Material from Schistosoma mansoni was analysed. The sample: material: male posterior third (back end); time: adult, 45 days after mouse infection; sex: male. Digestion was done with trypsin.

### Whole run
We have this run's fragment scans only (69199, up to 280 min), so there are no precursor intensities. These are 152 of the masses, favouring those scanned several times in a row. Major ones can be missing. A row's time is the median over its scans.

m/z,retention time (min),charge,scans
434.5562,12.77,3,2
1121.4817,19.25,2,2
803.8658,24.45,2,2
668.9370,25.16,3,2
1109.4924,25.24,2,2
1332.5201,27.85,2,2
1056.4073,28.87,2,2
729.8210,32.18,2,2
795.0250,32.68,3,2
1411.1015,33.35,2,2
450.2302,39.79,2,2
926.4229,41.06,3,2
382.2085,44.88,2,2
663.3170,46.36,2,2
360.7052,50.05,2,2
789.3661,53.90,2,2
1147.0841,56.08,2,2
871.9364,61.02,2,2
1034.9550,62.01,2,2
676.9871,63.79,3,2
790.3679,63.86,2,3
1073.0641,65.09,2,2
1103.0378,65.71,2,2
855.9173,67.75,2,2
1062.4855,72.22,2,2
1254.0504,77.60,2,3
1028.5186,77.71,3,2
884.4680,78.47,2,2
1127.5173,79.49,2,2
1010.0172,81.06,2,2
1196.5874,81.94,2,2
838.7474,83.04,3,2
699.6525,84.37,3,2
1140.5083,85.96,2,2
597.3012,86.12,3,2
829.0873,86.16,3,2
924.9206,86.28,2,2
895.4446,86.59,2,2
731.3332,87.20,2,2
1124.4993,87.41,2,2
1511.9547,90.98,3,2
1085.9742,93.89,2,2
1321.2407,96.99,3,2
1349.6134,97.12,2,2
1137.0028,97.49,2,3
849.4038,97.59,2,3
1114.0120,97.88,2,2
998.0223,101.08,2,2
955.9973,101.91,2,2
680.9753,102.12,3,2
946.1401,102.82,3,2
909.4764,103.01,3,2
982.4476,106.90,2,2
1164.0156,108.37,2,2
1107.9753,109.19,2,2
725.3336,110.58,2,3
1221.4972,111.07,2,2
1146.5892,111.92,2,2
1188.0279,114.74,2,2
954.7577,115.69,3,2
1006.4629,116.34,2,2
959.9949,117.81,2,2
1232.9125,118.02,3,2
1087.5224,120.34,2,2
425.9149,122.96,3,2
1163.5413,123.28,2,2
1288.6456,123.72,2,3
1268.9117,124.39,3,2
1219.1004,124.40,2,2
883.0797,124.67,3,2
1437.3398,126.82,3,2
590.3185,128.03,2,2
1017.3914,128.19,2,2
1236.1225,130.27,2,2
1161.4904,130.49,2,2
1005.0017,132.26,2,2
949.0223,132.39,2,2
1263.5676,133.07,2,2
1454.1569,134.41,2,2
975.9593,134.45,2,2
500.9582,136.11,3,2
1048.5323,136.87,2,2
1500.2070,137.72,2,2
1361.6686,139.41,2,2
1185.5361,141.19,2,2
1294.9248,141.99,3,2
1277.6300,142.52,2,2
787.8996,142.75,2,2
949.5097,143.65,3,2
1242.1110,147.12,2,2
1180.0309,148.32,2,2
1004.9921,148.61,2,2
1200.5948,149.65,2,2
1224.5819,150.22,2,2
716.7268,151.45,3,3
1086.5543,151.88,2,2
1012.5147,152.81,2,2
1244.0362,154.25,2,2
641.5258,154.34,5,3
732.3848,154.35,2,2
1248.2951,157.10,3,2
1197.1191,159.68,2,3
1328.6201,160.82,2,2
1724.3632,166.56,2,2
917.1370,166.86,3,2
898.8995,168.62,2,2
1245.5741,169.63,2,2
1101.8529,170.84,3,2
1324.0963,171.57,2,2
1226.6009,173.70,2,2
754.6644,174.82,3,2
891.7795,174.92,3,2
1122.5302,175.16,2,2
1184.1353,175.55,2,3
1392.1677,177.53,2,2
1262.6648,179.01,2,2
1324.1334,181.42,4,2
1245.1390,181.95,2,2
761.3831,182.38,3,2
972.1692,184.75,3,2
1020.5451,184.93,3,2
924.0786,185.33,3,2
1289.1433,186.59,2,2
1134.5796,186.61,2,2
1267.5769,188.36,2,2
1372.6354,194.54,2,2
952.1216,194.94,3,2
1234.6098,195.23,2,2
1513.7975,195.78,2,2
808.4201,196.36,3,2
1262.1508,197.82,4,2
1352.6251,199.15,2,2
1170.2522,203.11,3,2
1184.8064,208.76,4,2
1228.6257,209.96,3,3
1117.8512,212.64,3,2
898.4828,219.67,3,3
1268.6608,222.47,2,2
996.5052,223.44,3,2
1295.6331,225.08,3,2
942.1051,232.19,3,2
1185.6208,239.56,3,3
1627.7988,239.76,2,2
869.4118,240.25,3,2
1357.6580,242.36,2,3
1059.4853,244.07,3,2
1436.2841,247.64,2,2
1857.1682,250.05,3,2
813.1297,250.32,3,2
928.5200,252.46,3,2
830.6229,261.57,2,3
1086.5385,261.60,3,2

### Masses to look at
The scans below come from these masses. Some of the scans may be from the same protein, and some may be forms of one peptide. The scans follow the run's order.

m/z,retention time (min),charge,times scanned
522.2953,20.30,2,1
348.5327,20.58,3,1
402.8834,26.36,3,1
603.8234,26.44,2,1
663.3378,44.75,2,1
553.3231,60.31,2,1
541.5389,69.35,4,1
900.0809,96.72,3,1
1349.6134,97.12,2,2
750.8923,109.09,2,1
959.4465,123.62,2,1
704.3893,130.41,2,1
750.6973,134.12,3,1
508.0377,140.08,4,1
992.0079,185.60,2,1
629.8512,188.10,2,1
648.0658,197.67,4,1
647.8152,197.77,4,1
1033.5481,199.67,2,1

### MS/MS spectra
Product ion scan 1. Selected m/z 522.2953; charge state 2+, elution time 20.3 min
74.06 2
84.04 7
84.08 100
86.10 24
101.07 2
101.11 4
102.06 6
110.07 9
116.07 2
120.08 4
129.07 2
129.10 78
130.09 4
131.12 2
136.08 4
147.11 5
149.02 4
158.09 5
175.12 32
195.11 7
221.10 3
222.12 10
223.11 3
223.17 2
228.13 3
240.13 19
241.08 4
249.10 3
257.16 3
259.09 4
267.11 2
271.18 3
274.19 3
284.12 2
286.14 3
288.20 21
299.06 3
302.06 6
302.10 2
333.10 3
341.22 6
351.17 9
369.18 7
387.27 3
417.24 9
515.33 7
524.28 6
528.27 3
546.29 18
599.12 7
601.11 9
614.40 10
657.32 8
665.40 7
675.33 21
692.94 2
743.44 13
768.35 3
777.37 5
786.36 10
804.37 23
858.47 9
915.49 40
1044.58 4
Leading candidate: KGDEVQIVR
Estimated confidence: 99%
Alternative assignments: -
Source protein: 60S ribosomal protein L26-like protein (Q15ET4)
Assignments: immonium E-H2O at 84.04, immonium K-NH3 at 84.08, immonium L/I at 86.10, immonium Q at 101.07, a1 at 101.11, immonium E at 102.06, y1-NH3 at 158.09, y1 at 175.12, y2-NH3 at 257.16, y2 at 274.19, b3-NH3 at 284.12, internal GDE at 302.10, internal VQI at 341.22, y3 at 387.27, y4 at 515.33, y5 at 614.40, b6 at 657.32, y6 at 743.44, y7 at 858.47, y8 at 915.49

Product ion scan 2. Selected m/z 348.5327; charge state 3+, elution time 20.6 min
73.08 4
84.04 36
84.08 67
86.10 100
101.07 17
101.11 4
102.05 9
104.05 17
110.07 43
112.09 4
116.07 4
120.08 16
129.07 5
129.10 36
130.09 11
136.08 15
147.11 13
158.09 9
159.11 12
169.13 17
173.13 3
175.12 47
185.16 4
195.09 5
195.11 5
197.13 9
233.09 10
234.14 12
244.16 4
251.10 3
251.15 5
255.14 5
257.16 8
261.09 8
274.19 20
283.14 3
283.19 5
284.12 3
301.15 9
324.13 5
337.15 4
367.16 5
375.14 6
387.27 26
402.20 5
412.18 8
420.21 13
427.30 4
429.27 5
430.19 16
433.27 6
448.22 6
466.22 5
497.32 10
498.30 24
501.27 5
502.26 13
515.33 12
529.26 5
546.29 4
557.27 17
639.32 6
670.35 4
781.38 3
Same neutral mass as scan 1, in a different charge state and at about the same time. The peaks in common include that scan's y1, y2, y3 and y4.
Leading candidate: KGDEVQIVR
Estimated confidence: 99%
Alternative assignments: -
Source protein: 60S ribosomal protein L26-like protein (Q15ET4)
Assignments: immonium E-H2O at 84.04, immonium K-NH3 at 84.08, immonium L/I at 86.10, immonium Q at 101.07, a1 at 101.11, immonium E at 102.05, immonium R-NH3 at 112.09, y1-NH3 at 158.09, y1 at 175.12, y2-NH3 at 257.16, y2 at 274.19, b3-H2O at 283.14, b3-NH3 at 284.12, b3 at 301.15, y3 at 387.27, a4 at 402.20, b4-H2O at 412.18, b4 at 430.19, y4-H2O at 497.32, y4-NH3 at 498.30, a5 at 501.27, y4 at 515.33, b5 at 529.26

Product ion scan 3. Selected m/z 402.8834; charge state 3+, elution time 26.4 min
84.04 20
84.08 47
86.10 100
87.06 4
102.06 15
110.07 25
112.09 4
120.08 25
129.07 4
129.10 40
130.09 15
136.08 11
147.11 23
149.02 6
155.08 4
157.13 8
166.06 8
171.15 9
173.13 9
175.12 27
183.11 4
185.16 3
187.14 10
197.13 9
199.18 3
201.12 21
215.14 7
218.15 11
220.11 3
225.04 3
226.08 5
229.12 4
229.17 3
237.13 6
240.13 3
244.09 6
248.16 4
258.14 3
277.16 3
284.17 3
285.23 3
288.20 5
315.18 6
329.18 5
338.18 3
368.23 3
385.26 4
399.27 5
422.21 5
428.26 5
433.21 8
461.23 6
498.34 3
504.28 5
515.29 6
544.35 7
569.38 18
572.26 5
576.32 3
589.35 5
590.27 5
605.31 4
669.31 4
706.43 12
Leading candidate: VKEFIENEAK
Estimated confidence: 98%
Alternative assignments: -
Source protein: 6-phosphogluconate dehydrogenase, decarboxylating (A0A5K4F8U0)
Assignments: immonium E-H2O at 84.04, immonium K-NH3 at 84.08, immonium L/I at 86.10, immonium N at 87.06, immonium E at 102.06, immonium F at 120.08, y1-H2O at 129.10, y1-NH3 at 130.09, y1 at 147.11, y2-NH3 at 201.12, y2 at 218.15, y3-H2O at 329.18, b7-NH3^2 at 422.21, y4 at 461.23, b4 at 504.28, y5-H2O at 572.26, y5 at 590.27

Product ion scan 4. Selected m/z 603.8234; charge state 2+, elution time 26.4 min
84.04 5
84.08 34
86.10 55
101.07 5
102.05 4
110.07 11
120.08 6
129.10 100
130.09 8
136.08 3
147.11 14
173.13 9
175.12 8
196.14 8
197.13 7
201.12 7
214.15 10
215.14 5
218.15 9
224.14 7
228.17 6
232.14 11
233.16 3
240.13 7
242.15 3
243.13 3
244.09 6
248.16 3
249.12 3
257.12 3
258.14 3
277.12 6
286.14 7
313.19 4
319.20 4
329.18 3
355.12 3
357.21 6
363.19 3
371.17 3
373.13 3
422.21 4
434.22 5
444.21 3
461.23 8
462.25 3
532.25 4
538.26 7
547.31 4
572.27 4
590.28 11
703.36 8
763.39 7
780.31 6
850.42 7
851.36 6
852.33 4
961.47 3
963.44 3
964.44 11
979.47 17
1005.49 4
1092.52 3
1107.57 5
The same neutral mass as scan 3, at another charge and at about the same time. Recurring here: scan 3's y1, y2, y4 and y5.
Leading candidate: VKEFIENEAK
Estimated confidence: 99%
Alternative assignments: -
Source protein: 6-phosphogluconate dehydrogenase, decarboxylating (A0A5K4F8U0)
Assignments: immonium K-NH3 at 84.08, immonium L/I at 86.10, immonium E at 102.05, immonium F at 120.08, y1-H2O at 129.10, y1-NH3 at 130.09, y1 at 147.11, y2-NH3 at 201.12, y2 at 218.15, b2 at 228.17, y3-H2O at 329.18, internal ENE-H2O at 355.12, b3 at 357.21, internal ENE at 373.13, b7-NH3^2 at 422.21, y4-NH3 at 444.21, y4 at 461.23, y5-H2O at 572.27, y5 at 590.28, y6 at 703.36, y7 at 850.42, y8-H2O at 961.47, y8 at 979.47, y9 at 1107.57

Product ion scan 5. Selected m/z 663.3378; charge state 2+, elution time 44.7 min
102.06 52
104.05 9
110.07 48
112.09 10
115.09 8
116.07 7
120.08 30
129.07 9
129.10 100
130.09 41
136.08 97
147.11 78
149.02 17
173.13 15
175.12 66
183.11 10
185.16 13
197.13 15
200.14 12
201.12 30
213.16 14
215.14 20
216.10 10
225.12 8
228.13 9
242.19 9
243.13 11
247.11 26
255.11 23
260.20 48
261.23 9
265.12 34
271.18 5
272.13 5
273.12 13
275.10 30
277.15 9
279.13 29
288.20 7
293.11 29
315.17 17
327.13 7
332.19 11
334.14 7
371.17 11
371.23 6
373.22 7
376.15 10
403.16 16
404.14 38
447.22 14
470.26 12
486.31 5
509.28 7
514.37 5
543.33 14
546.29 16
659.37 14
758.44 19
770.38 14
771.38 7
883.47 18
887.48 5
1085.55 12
Leading candidate: no reliable match

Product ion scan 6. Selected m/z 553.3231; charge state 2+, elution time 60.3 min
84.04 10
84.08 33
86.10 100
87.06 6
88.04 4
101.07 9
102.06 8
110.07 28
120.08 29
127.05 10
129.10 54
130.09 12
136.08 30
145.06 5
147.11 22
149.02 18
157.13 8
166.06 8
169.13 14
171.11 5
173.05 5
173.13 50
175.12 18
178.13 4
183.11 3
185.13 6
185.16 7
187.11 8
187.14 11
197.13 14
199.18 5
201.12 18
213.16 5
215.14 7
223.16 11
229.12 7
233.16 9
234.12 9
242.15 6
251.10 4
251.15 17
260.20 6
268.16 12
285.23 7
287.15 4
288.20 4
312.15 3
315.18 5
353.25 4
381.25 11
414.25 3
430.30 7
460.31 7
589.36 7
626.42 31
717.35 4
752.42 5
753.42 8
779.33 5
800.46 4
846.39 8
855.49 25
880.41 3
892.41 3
Leading candidate: LHPVEELIR
Estimated confidence: 90%
Alternative assignments: -
Source protein: TBC1 domain family (G4VRQ0)
Assignments: immonium E-H2O at 84.04, immonium L/I at 86.10, immonium E at 102.06, immonium H at 110.07, y1 at 175.12, a2 at 223.16, b2 at 251.15, y2 at 288.20, y7 at 855.49

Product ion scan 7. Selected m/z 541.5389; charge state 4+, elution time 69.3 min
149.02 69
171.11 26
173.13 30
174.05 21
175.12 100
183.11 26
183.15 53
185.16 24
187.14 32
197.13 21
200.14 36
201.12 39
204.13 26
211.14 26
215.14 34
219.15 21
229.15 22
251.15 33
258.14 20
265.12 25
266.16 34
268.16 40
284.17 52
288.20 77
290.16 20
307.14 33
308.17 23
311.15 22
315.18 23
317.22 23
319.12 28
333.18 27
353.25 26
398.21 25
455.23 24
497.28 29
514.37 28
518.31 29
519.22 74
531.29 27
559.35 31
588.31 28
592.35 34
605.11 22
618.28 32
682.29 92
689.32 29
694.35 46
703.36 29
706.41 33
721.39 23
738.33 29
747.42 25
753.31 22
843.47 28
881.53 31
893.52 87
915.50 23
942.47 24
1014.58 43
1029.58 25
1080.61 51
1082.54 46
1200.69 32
Leading candidate: KM[Oxidation]N[Deamidated]GAYAPIGIHPSNVVIHK
Estimated confidence: 85%
Alternative assignments: -
Source protein: 60S ribosomal protein L26-like protein (Q15ET4)
Assignments: y7^3 at 266.16, y2 at 284.17, b5-CH4SO at 455.23, b5 at 519.22, b6-CH4SO at 618.28, b6 at 682.29, b7-CH4SO at 689.32, b7 at 753.31, y8 at 893.52, y11 at 1200.69

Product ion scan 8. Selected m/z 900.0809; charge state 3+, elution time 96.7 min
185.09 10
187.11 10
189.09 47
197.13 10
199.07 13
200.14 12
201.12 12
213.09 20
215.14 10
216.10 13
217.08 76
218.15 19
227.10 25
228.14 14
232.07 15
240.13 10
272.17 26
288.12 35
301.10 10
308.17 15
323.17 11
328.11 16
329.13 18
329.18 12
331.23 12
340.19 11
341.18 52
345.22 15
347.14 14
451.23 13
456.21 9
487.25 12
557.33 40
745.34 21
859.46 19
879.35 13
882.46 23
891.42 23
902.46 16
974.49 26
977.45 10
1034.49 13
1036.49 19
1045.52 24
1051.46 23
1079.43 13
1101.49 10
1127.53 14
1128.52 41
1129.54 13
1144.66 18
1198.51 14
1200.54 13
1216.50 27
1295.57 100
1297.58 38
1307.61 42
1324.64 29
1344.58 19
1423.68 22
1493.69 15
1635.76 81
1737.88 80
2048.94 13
Leading candidate: SEAC[Carbamidomethyl]SVLNTTPDKPFC[Carbamidomethyl]C[Carbamidomethyl]SSPEIAK
Estimated confidence: 90%
Alternative assignments: -
Source protein: 6-phosphogluconate dehydrogenase, decarboxylating (A0A5K4F8U0)
Assignments: a2 at 189.09, b2-H2O at 199.07, y2-H2O at 200.14, y2-NH3 at 201.12, b2 at 217.08, y2 at 218.15, b3 at 288.12, internal C[Carbamidomethyl]SV-H2O at 329.13, internal LNT at 329.18, y3 at 331.23, internal PEI at 340.19, internal PDK at 341.18, internal C[Carbamidomethyl]SV at 347.14, y5 at 557.33, y8 at 891.42, y9 at 1051.46, y10 at 1198.51, y11 at 1295.57, y23-NH3^2 at 1297.58, y12 at 1423.68, y14 at 1635.76

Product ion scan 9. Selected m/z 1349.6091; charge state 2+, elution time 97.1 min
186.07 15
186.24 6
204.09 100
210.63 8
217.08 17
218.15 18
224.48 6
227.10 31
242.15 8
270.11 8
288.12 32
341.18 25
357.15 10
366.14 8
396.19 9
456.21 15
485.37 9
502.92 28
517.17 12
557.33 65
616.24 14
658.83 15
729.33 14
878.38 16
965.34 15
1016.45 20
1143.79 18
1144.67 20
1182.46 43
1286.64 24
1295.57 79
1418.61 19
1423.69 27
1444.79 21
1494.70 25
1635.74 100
The same neutral mass as scan 8, at another charge and at about the same time. Shared peaks include that scan's b2, b3, y2, y5, y11, y12 and y14.
Leading candidate: SEAC[Carbamidomethyl]SVLNTTPDKPFC[Carbamidomethyl]C[Carbamidomethyl]SSPEIAK
Estimated confidence: 90%
Alternative assignments: -
Source protein: 6-phosphogluconate dehydrogenase, decarboxylating (A0A5K4F8U0)
Assignments: b2 at 217.08, y2 at 218.15, internal PE at 227.10, b3-H2O at 270.11, b3 at 288.12, internal PDK at 341.18, b5-H2O at 517.17, y5 at 557.33, b6-H2O at 616.24, b7-H2O at 729.33, y11 at 1295.57, y12 at 1423.69, y14 at 1635.74

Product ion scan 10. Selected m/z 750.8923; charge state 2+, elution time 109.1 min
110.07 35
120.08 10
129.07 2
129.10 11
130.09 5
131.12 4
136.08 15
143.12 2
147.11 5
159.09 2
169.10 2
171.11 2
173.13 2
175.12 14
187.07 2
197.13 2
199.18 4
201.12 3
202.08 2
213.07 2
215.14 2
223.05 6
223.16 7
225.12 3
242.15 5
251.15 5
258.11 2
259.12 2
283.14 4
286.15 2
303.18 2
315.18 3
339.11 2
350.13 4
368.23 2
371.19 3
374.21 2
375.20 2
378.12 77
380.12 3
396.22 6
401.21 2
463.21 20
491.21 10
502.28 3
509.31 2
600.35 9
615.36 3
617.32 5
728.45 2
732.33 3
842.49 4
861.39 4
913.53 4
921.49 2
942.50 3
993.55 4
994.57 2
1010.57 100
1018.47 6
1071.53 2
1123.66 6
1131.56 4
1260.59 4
Leading candidate: C[Pyro-carbamidomethyl]PHLPANLIQAQR
Estimated confidence: 70%
Alternative assignments: -
Source protein: 6-phosphogluconate dehydrogenase, decarboxylating (A0A5K4F8U0), if the peptide is right
Assignments: immonium H at 110.07, internal PA at 169.10, y1 at 175.12, a2 at 213.07, b2-H2O at 223.05, internal HL-CO at 223.16, internal IQ at 242.15, internal HL at 251.15, internal PAN at 283.14, y2-NH3 at 286.15, y2 at 303.18, a3 at 350.13, y3 at 374.21, b3 at 378.12, internal LPAN at 396.22, a4 at 463.21, b4 at 491.21, y4 at 502.28, internal PANLI at 509.31, y5 at 615.36, y6 at 728.45, y7 at 842.49, y8 at 913.53, y9-NH3 at 993.55, y9 at 1010.57, y10 at 1123.66

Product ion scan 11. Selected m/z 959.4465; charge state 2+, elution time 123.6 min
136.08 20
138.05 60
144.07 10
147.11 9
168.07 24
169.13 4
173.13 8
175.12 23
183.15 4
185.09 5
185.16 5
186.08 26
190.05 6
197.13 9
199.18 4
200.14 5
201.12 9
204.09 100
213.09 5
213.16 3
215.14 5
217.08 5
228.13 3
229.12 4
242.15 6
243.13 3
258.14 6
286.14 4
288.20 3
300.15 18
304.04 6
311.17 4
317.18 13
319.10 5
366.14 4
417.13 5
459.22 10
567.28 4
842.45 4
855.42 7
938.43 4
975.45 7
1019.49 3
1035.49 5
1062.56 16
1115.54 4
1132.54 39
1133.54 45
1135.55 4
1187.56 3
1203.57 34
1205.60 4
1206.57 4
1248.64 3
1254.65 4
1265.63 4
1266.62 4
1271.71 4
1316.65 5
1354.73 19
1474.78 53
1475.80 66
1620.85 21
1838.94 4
Leading candidate: EDGNWIAPPPTYEC[Carbamidomethyl]IR
Estimated confidence: 90%
Alternative assignments: -
Source protein: Protein N-terminal glutamine amidohydrolase (A0A3Q0KNT5)
Assignments: immonium Y at 136.08, y1 at 175.12, a2 at 217.08, y2 at 288.20, y7 at 938.43, y8 at 1035.49, y9-NH3 at 1115.54, y9 at 1132.54, y9 13C at 1133.54, y10 at 1203.57, y11 at 1316.65

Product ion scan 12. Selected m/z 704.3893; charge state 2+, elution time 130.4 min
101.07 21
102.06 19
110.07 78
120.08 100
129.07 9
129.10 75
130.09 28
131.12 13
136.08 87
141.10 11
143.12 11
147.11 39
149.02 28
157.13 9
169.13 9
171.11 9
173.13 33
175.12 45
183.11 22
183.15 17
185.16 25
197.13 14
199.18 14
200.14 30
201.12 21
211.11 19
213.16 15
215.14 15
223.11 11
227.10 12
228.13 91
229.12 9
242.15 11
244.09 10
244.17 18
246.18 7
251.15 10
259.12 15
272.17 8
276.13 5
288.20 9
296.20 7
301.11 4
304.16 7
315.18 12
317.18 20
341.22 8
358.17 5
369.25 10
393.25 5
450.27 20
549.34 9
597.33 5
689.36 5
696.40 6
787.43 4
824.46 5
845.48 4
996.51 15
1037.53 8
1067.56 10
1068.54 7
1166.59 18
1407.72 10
Leading candidate: INIAGDQFVGFVK
Estimated confidence: 90%
Alternative assignments: -
Source protein: DUF2012 domain-containing protein (A0A3Q0KGP0)
Assignments: immonium Q at 101.07, immonium F at 120.08, y1-H2O at 129.10, y1-NH3 at 130.09, y1 at 147.11, a2 at 200.14, b2-NH3 at 211.11, b2 at 228.13, internal IAG at 242.15, internal AGD at 244.09, y2 at 246.18, internal GDQ at 301.11, internal FVG at 304.16, b3 at 341.22, y3 at 393.25, y4 at 450.27, y5 at 549.34, y6 at 696.40, y7 at 824.46, y9 at 996.51, y10 at 1067.56

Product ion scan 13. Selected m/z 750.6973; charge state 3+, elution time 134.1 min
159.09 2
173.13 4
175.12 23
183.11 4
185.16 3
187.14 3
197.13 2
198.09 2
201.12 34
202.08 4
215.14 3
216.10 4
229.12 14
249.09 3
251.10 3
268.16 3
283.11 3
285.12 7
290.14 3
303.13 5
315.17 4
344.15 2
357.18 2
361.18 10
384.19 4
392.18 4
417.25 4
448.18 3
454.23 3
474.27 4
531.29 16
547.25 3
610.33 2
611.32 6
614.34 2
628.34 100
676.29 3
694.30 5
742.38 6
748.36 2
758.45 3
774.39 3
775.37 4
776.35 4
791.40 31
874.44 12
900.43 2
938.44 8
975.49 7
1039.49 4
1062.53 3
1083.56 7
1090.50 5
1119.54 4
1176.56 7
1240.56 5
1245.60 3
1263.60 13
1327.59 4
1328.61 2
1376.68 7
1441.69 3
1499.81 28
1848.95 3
Leading candidate: no confident match

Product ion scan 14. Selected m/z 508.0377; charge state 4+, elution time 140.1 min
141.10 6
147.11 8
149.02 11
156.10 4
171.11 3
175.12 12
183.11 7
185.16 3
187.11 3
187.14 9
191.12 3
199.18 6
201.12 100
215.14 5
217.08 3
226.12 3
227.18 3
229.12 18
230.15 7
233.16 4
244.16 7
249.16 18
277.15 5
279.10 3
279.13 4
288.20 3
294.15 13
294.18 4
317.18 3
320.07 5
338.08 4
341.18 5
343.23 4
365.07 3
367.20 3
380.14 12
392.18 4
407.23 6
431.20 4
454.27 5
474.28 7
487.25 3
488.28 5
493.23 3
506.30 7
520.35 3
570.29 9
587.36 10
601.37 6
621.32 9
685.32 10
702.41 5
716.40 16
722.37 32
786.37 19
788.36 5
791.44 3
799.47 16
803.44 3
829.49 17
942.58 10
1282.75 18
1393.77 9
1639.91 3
Leading candidate: IYIDLEPDKLIELGNKR
Estimated confidence: 99%
Alternative assignments: -
Source protein: TBC1 domain family (G4VRQ0)
Assignments: y1 at 175.12, a2 at 249.16, b2 at 277.15, y5^2 at 294.18, internal PDK at 341.18, internal YID at 392.18, internal PDKL at 454.27, y4 at 474.28, b4-H2O at 487.25, y5 at 587.36, y6 at 716.40, y7 at 829.49, y8 at 942.58, y11 at 1282.75, y12-H2O at 1393.77, y14 at 1639.91

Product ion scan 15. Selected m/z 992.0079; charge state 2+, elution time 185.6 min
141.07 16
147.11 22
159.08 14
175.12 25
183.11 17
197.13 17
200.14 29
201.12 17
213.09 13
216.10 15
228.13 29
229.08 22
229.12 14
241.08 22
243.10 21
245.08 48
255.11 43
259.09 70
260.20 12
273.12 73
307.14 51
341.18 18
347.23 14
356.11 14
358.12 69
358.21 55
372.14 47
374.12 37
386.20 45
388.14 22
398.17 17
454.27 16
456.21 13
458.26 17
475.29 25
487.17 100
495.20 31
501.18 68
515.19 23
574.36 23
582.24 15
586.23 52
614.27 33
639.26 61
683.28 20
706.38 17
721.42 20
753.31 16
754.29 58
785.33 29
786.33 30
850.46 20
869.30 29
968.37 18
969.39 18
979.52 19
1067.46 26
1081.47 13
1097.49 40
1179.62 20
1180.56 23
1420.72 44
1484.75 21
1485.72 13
Leading candidate: GTNIIGTM[Oxidation]SLEEFVQSLK
Estimated confidence: 99%
Alternative assignments: -
Source protein: 6-phosphogluconate dehydrogenase, decarboxylating (A0A5K4F8U0)
Assignments: b2-H2O at 141.07, y1 at 147.11, b2 at 159.08, b3-H2O at 255.11, y2 at 260.20, b3 at 273.12, y3 at 347.23, a4 at 358.21, b4 at 386.20, y4-NH3 at 458.26, y4 at 475.29, y5 at 574.36, y6 at 721.42, y7 at 850.46, y8 at 979.52, y10 at 1179.62, y13-CH4SO at 1420.72

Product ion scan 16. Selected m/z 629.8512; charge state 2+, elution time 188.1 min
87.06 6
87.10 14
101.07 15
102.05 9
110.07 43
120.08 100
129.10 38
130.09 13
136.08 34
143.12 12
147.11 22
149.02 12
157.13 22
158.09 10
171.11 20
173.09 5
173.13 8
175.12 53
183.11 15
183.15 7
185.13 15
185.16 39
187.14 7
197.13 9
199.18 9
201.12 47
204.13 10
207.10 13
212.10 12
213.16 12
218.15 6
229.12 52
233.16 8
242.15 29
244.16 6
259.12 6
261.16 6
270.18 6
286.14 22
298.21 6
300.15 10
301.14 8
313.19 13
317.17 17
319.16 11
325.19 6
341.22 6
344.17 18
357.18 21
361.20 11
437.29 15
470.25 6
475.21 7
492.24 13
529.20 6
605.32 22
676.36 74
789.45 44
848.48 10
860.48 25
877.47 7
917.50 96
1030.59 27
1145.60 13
Leading candidate: LDLGAIALMWR
Estimated confidence: 99%
Alternative assignments: -
Source protein: 6-phosphogluconate dehydrogenase, decarboxylating (A0A5K4F8U0)
Assignments: internal LG-CO at 143.12, internal AI-CO at 157.13, y1-NH3 at 158.09, internal LG at 171.11, y1 at 175.12, internal AI at 185.13, a2 at 201.12, b2 at 229.12, internal LGA at 242.15, internal DLG at 286.14, internal IAL at 298.21, internal GAIA at 313.19, y2-NH3 at 344.17, internal DLGA at 357.18, y2 at 361.20, y3-NH3 at 475.21, y3 at 492.24, y4 at 605.32, y5 at 676.36, y6 at 789.45, y7 at 860.48, y8 at 917.50, y9 at 1030.59, y10 at 1145.60

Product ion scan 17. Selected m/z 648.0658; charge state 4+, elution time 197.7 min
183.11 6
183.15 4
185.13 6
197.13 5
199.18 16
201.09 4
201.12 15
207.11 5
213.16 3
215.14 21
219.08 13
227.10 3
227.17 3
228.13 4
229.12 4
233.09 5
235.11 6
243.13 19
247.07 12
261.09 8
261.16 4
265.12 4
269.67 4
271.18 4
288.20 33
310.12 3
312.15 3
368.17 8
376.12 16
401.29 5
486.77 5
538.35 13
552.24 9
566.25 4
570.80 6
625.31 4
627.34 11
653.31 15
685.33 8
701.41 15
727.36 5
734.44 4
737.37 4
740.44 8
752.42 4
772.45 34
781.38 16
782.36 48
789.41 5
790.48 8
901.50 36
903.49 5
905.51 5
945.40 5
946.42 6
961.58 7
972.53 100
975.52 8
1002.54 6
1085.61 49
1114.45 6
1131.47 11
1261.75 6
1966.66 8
Leading candidate: MVHN[Deamidated]GIEYADMELIAEAYHLLR
Estimated confidence: 95%
Alternative assignments: -
Source protein: 6-phosphogluconate dehydrogenase, decarboxylating (A0A5K4F8U0)
Assignments: internal IA at 185.13, internal LI-CO at 199.18, internal AE at 201.09, internal YA-CO at 207.11, internal IE-CO at 215.14, internal DM-CO at 219.08, internal LI at 227.17, b4-H2O^2 at 233.09, internal YA at 235.11, internal IE at 243.13, internal DM at 247.07, internal ME at 261.09, y4^2 at 269.67, y2-NH3 at 271.18, y2 at 288.20, internal HN[Deamidated]G at 310.12, b3 at 368.17, internal DME at 376.12, y3 at 401.29, y8^2 at 486.77, y4 at 538.35, b10^2 at 566.25, a6 at 625.31, b6 at 653.31, y5 at 701.41, y6 at 772.45, b7 at 782.36, y7 at 901.50, b8 at 945.40, y8 at 972.53, y9 at 1085.61, b10-NH3 at 1114.45, b10 at 1131.47

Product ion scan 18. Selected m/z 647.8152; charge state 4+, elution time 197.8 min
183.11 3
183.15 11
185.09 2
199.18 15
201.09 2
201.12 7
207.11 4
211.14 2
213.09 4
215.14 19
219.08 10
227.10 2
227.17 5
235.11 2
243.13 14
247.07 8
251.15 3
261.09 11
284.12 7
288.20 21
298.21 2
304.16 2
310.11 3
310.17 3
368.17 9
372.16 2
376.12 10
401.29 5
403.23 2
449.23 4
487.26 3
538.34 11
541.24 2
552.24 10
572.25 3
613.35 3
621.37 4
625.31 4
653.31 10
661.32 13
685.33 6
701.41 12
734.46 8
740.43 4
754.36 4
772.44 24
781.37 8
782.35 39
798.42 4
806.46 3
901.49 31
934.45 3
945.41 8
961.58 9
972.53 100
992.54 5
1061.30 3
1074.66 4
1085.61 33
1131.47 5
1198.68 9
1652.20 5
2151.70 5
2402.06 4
Relative to scan 17, this peptide measures about 1.00 Da lighter. Recurring here: scan 17's y2, y3, y4, y5, y6, y7, y8 and y9. Shifted by that mass: that scan's b7 to 781.37.
Leading candidate: MVHNGIEYADMELIAEAYHLLR
Estimated confidence: 90%
Alternative assignments: -
Source protein: 6-phosphogluconate dehydrogenase, decarboxylating (A0A5K4F8U0)
Assignments: internal LI-CO at 199.18, internal AE at 201.09, internal YA-CO at 207.11, internal IE-CO at 215.14, internal DM-CO at 219.08, internal LI at 227.17, internal YA at 235.11, internal IE at 243.13, internal DM at 247.07, internal HL at 251.15, internal ME at 261.09, y2 at 288.20, internal LIA at 298.21, b3 at 368.17, internal AYH at 372.16, internal DME at 376.12, y3 at 401.29, y4 at 538.34, y5 at 701.41, y6 at 772.44, b7 at 781.37, y7 at 901.49, y8 at 972.53, y9 at 1085.61, y10 at 1198.68

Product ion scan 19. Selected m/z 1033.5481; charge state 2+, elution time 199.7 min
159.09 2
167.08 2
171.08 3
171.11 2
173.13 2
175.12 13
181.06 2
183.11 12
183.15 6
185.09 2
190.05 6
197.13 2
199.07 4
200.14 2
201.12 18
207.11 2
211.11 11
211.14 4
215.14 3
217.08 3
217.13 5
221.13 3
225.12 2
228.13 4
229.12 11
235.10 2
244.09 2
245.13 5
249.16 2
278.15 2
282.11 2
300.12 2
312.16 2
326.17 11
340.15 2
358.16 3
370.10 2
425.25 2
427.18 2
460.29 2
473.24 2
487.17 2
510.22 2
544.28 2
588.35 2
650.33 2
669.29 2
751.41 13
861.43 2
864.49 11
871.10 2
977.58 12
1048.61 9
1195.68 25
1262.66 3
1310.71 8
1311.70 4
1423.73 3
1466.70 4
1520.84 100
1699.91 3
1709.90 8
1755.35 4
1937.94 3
Leading candidate: EVESTPLDFALLYQTLAR
Estimated confidence: 99%
Alternative assignments: -
Source protein: TBC1 domain family (G4VRQ0)
Assignments: y1 at 175.12, internal PL-CO at 183.15, internal TL-H2O at 197.13, internal ES-H2O at 199.07, a2 at 201.12, b2-H2O at 211.11, internal PL at 211.14, internal TL at 215.14, internal ES at 217.08, b2 at 229.12, internal PLD at 326.17, b3-H2O at 340.15, b3 at 358.16, y4 at 460.29, internal PLDF at 473.24, y5 at 588.35, y6 at 751.41, y7 at 864.49, y8 at 977.58, y9 at 1048.61, y10 at 1195.68, y11 at 1310.71, y13 at 1520.84

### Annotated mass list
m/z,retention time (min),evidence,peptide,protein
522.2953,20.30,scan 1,KGDEVQIVR,60S ribosomal protein L26-like protein (Q15ET4)
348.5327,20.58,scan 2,KGDEVQIVR,60S ribosomal protein L26-like protein (Q15ET4)
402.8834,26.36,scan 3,VKEFIENEAK,"6-phosphogluconate dehydrogenase, decarboxylating (A0A5K4F8U0)"
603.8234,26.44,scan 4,VKEFIENEAK,"6-phosphogluconate dehydrogenase, decarboxylating (A0A5K4F8U0)"
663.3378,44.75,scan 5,unassigned,-
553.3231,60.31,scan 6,LHPVEELIR,TBC1 domain family (G4VRQ0)
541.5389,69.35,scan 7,KM[Oxidation]N[Deamidated]GAYAPIGIHPSNVVIHK,60S ribosomal protein L26-like protein (Q15ET4)
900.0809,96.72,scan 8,SEAC[Carbamidomethyl]SVLNTTPDKPFC[Carbamidomethyl]C[Carbamidomethyl]SSPEIAK,"6-phosphogluconate dehydrogenase, decarboxylating (A0A5K4F8U0)"
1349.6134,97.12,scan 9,SEAC[Carbamidomethyl]SVLNTTPDKPFC[Carbamidomethyl]C[Carbamidomethyl]SSPEIAK,"6-phosphogluconate dehydrogenase, decarboxylating (A0A5K4F8U0)"
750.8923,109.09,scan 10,C[Pyro-carbamidomethyl]PHLPANLIQAQR (uncertain),"6-phosphogluconate dehydrogenase, decarboxylating (A0A5K4F8U0), if the peptide is right"
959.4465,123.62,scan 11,EDGNWIAPPPTYEC[Carbamidomethyl]IR,Protein N-terminal glutamine amidohydrolase (A0A3Q0KNT5)
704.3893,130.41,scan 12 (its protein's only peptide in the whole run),INIAGDQFVGFVK,DUF2012 domain-containing protein (A0A3Q0KGP0) (rests on one peptide)
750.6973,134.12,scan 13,unassigned,-
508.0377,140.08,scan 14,IYIDLEPDKLIELGNKR,TBC1 domain family (G4VRQ0)
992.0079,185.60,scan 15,GTNIIGTM[Oxidation]SLEEFVQSLK,"6-phosphogluconate dehydrogenase, decarboxylating (A0A5K4F8U0)"
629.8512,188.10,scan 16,LDLGAIALMWR,"6-phosphogluconate dehydrogenase, decarboxylating (A0A5K4F8U0)"
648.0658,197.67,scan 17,MVHN[Deamidated]GIEYADMELIAEAYHLLR,"6-phosphogluconate dehydrogenase, decarboxylating (A0A5K4F8U0)"
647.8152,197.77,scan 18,MVHNGIEYADMELIAEAYHLLR,"6-phosphogluconate dehydrogenase, decarboxylating (A0A5K4F8U0)"
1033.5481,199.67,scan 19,EVESTPLDFALLYQTLAR,TBC1 domain family (G4VRQ0)

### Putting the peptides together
- Scans 1, 2 and 7: 2 peptides of 60S ribosomal protein L26-like protein (Q15ET4). These scans cover residues 51-59 and 89-108 of its 142 residues.
- Scans 3, 4, 8, 9, 15, 16, 17 and 18: 5 peptides of 6-phosphogluconate dehydrogenase, decarboxylating (A0A5K4F8U0). These scans cover residues 53-80, 199-220, 312-335 and 371-381 of its 501 residues. Scan 10 may belong here too.
- Scans 6, 14 and 19: 3 peptides of TBC1 domain family (G4VRQ0). These scans cover residues 237-254, 258-266 and 271-287 of its 347 residues.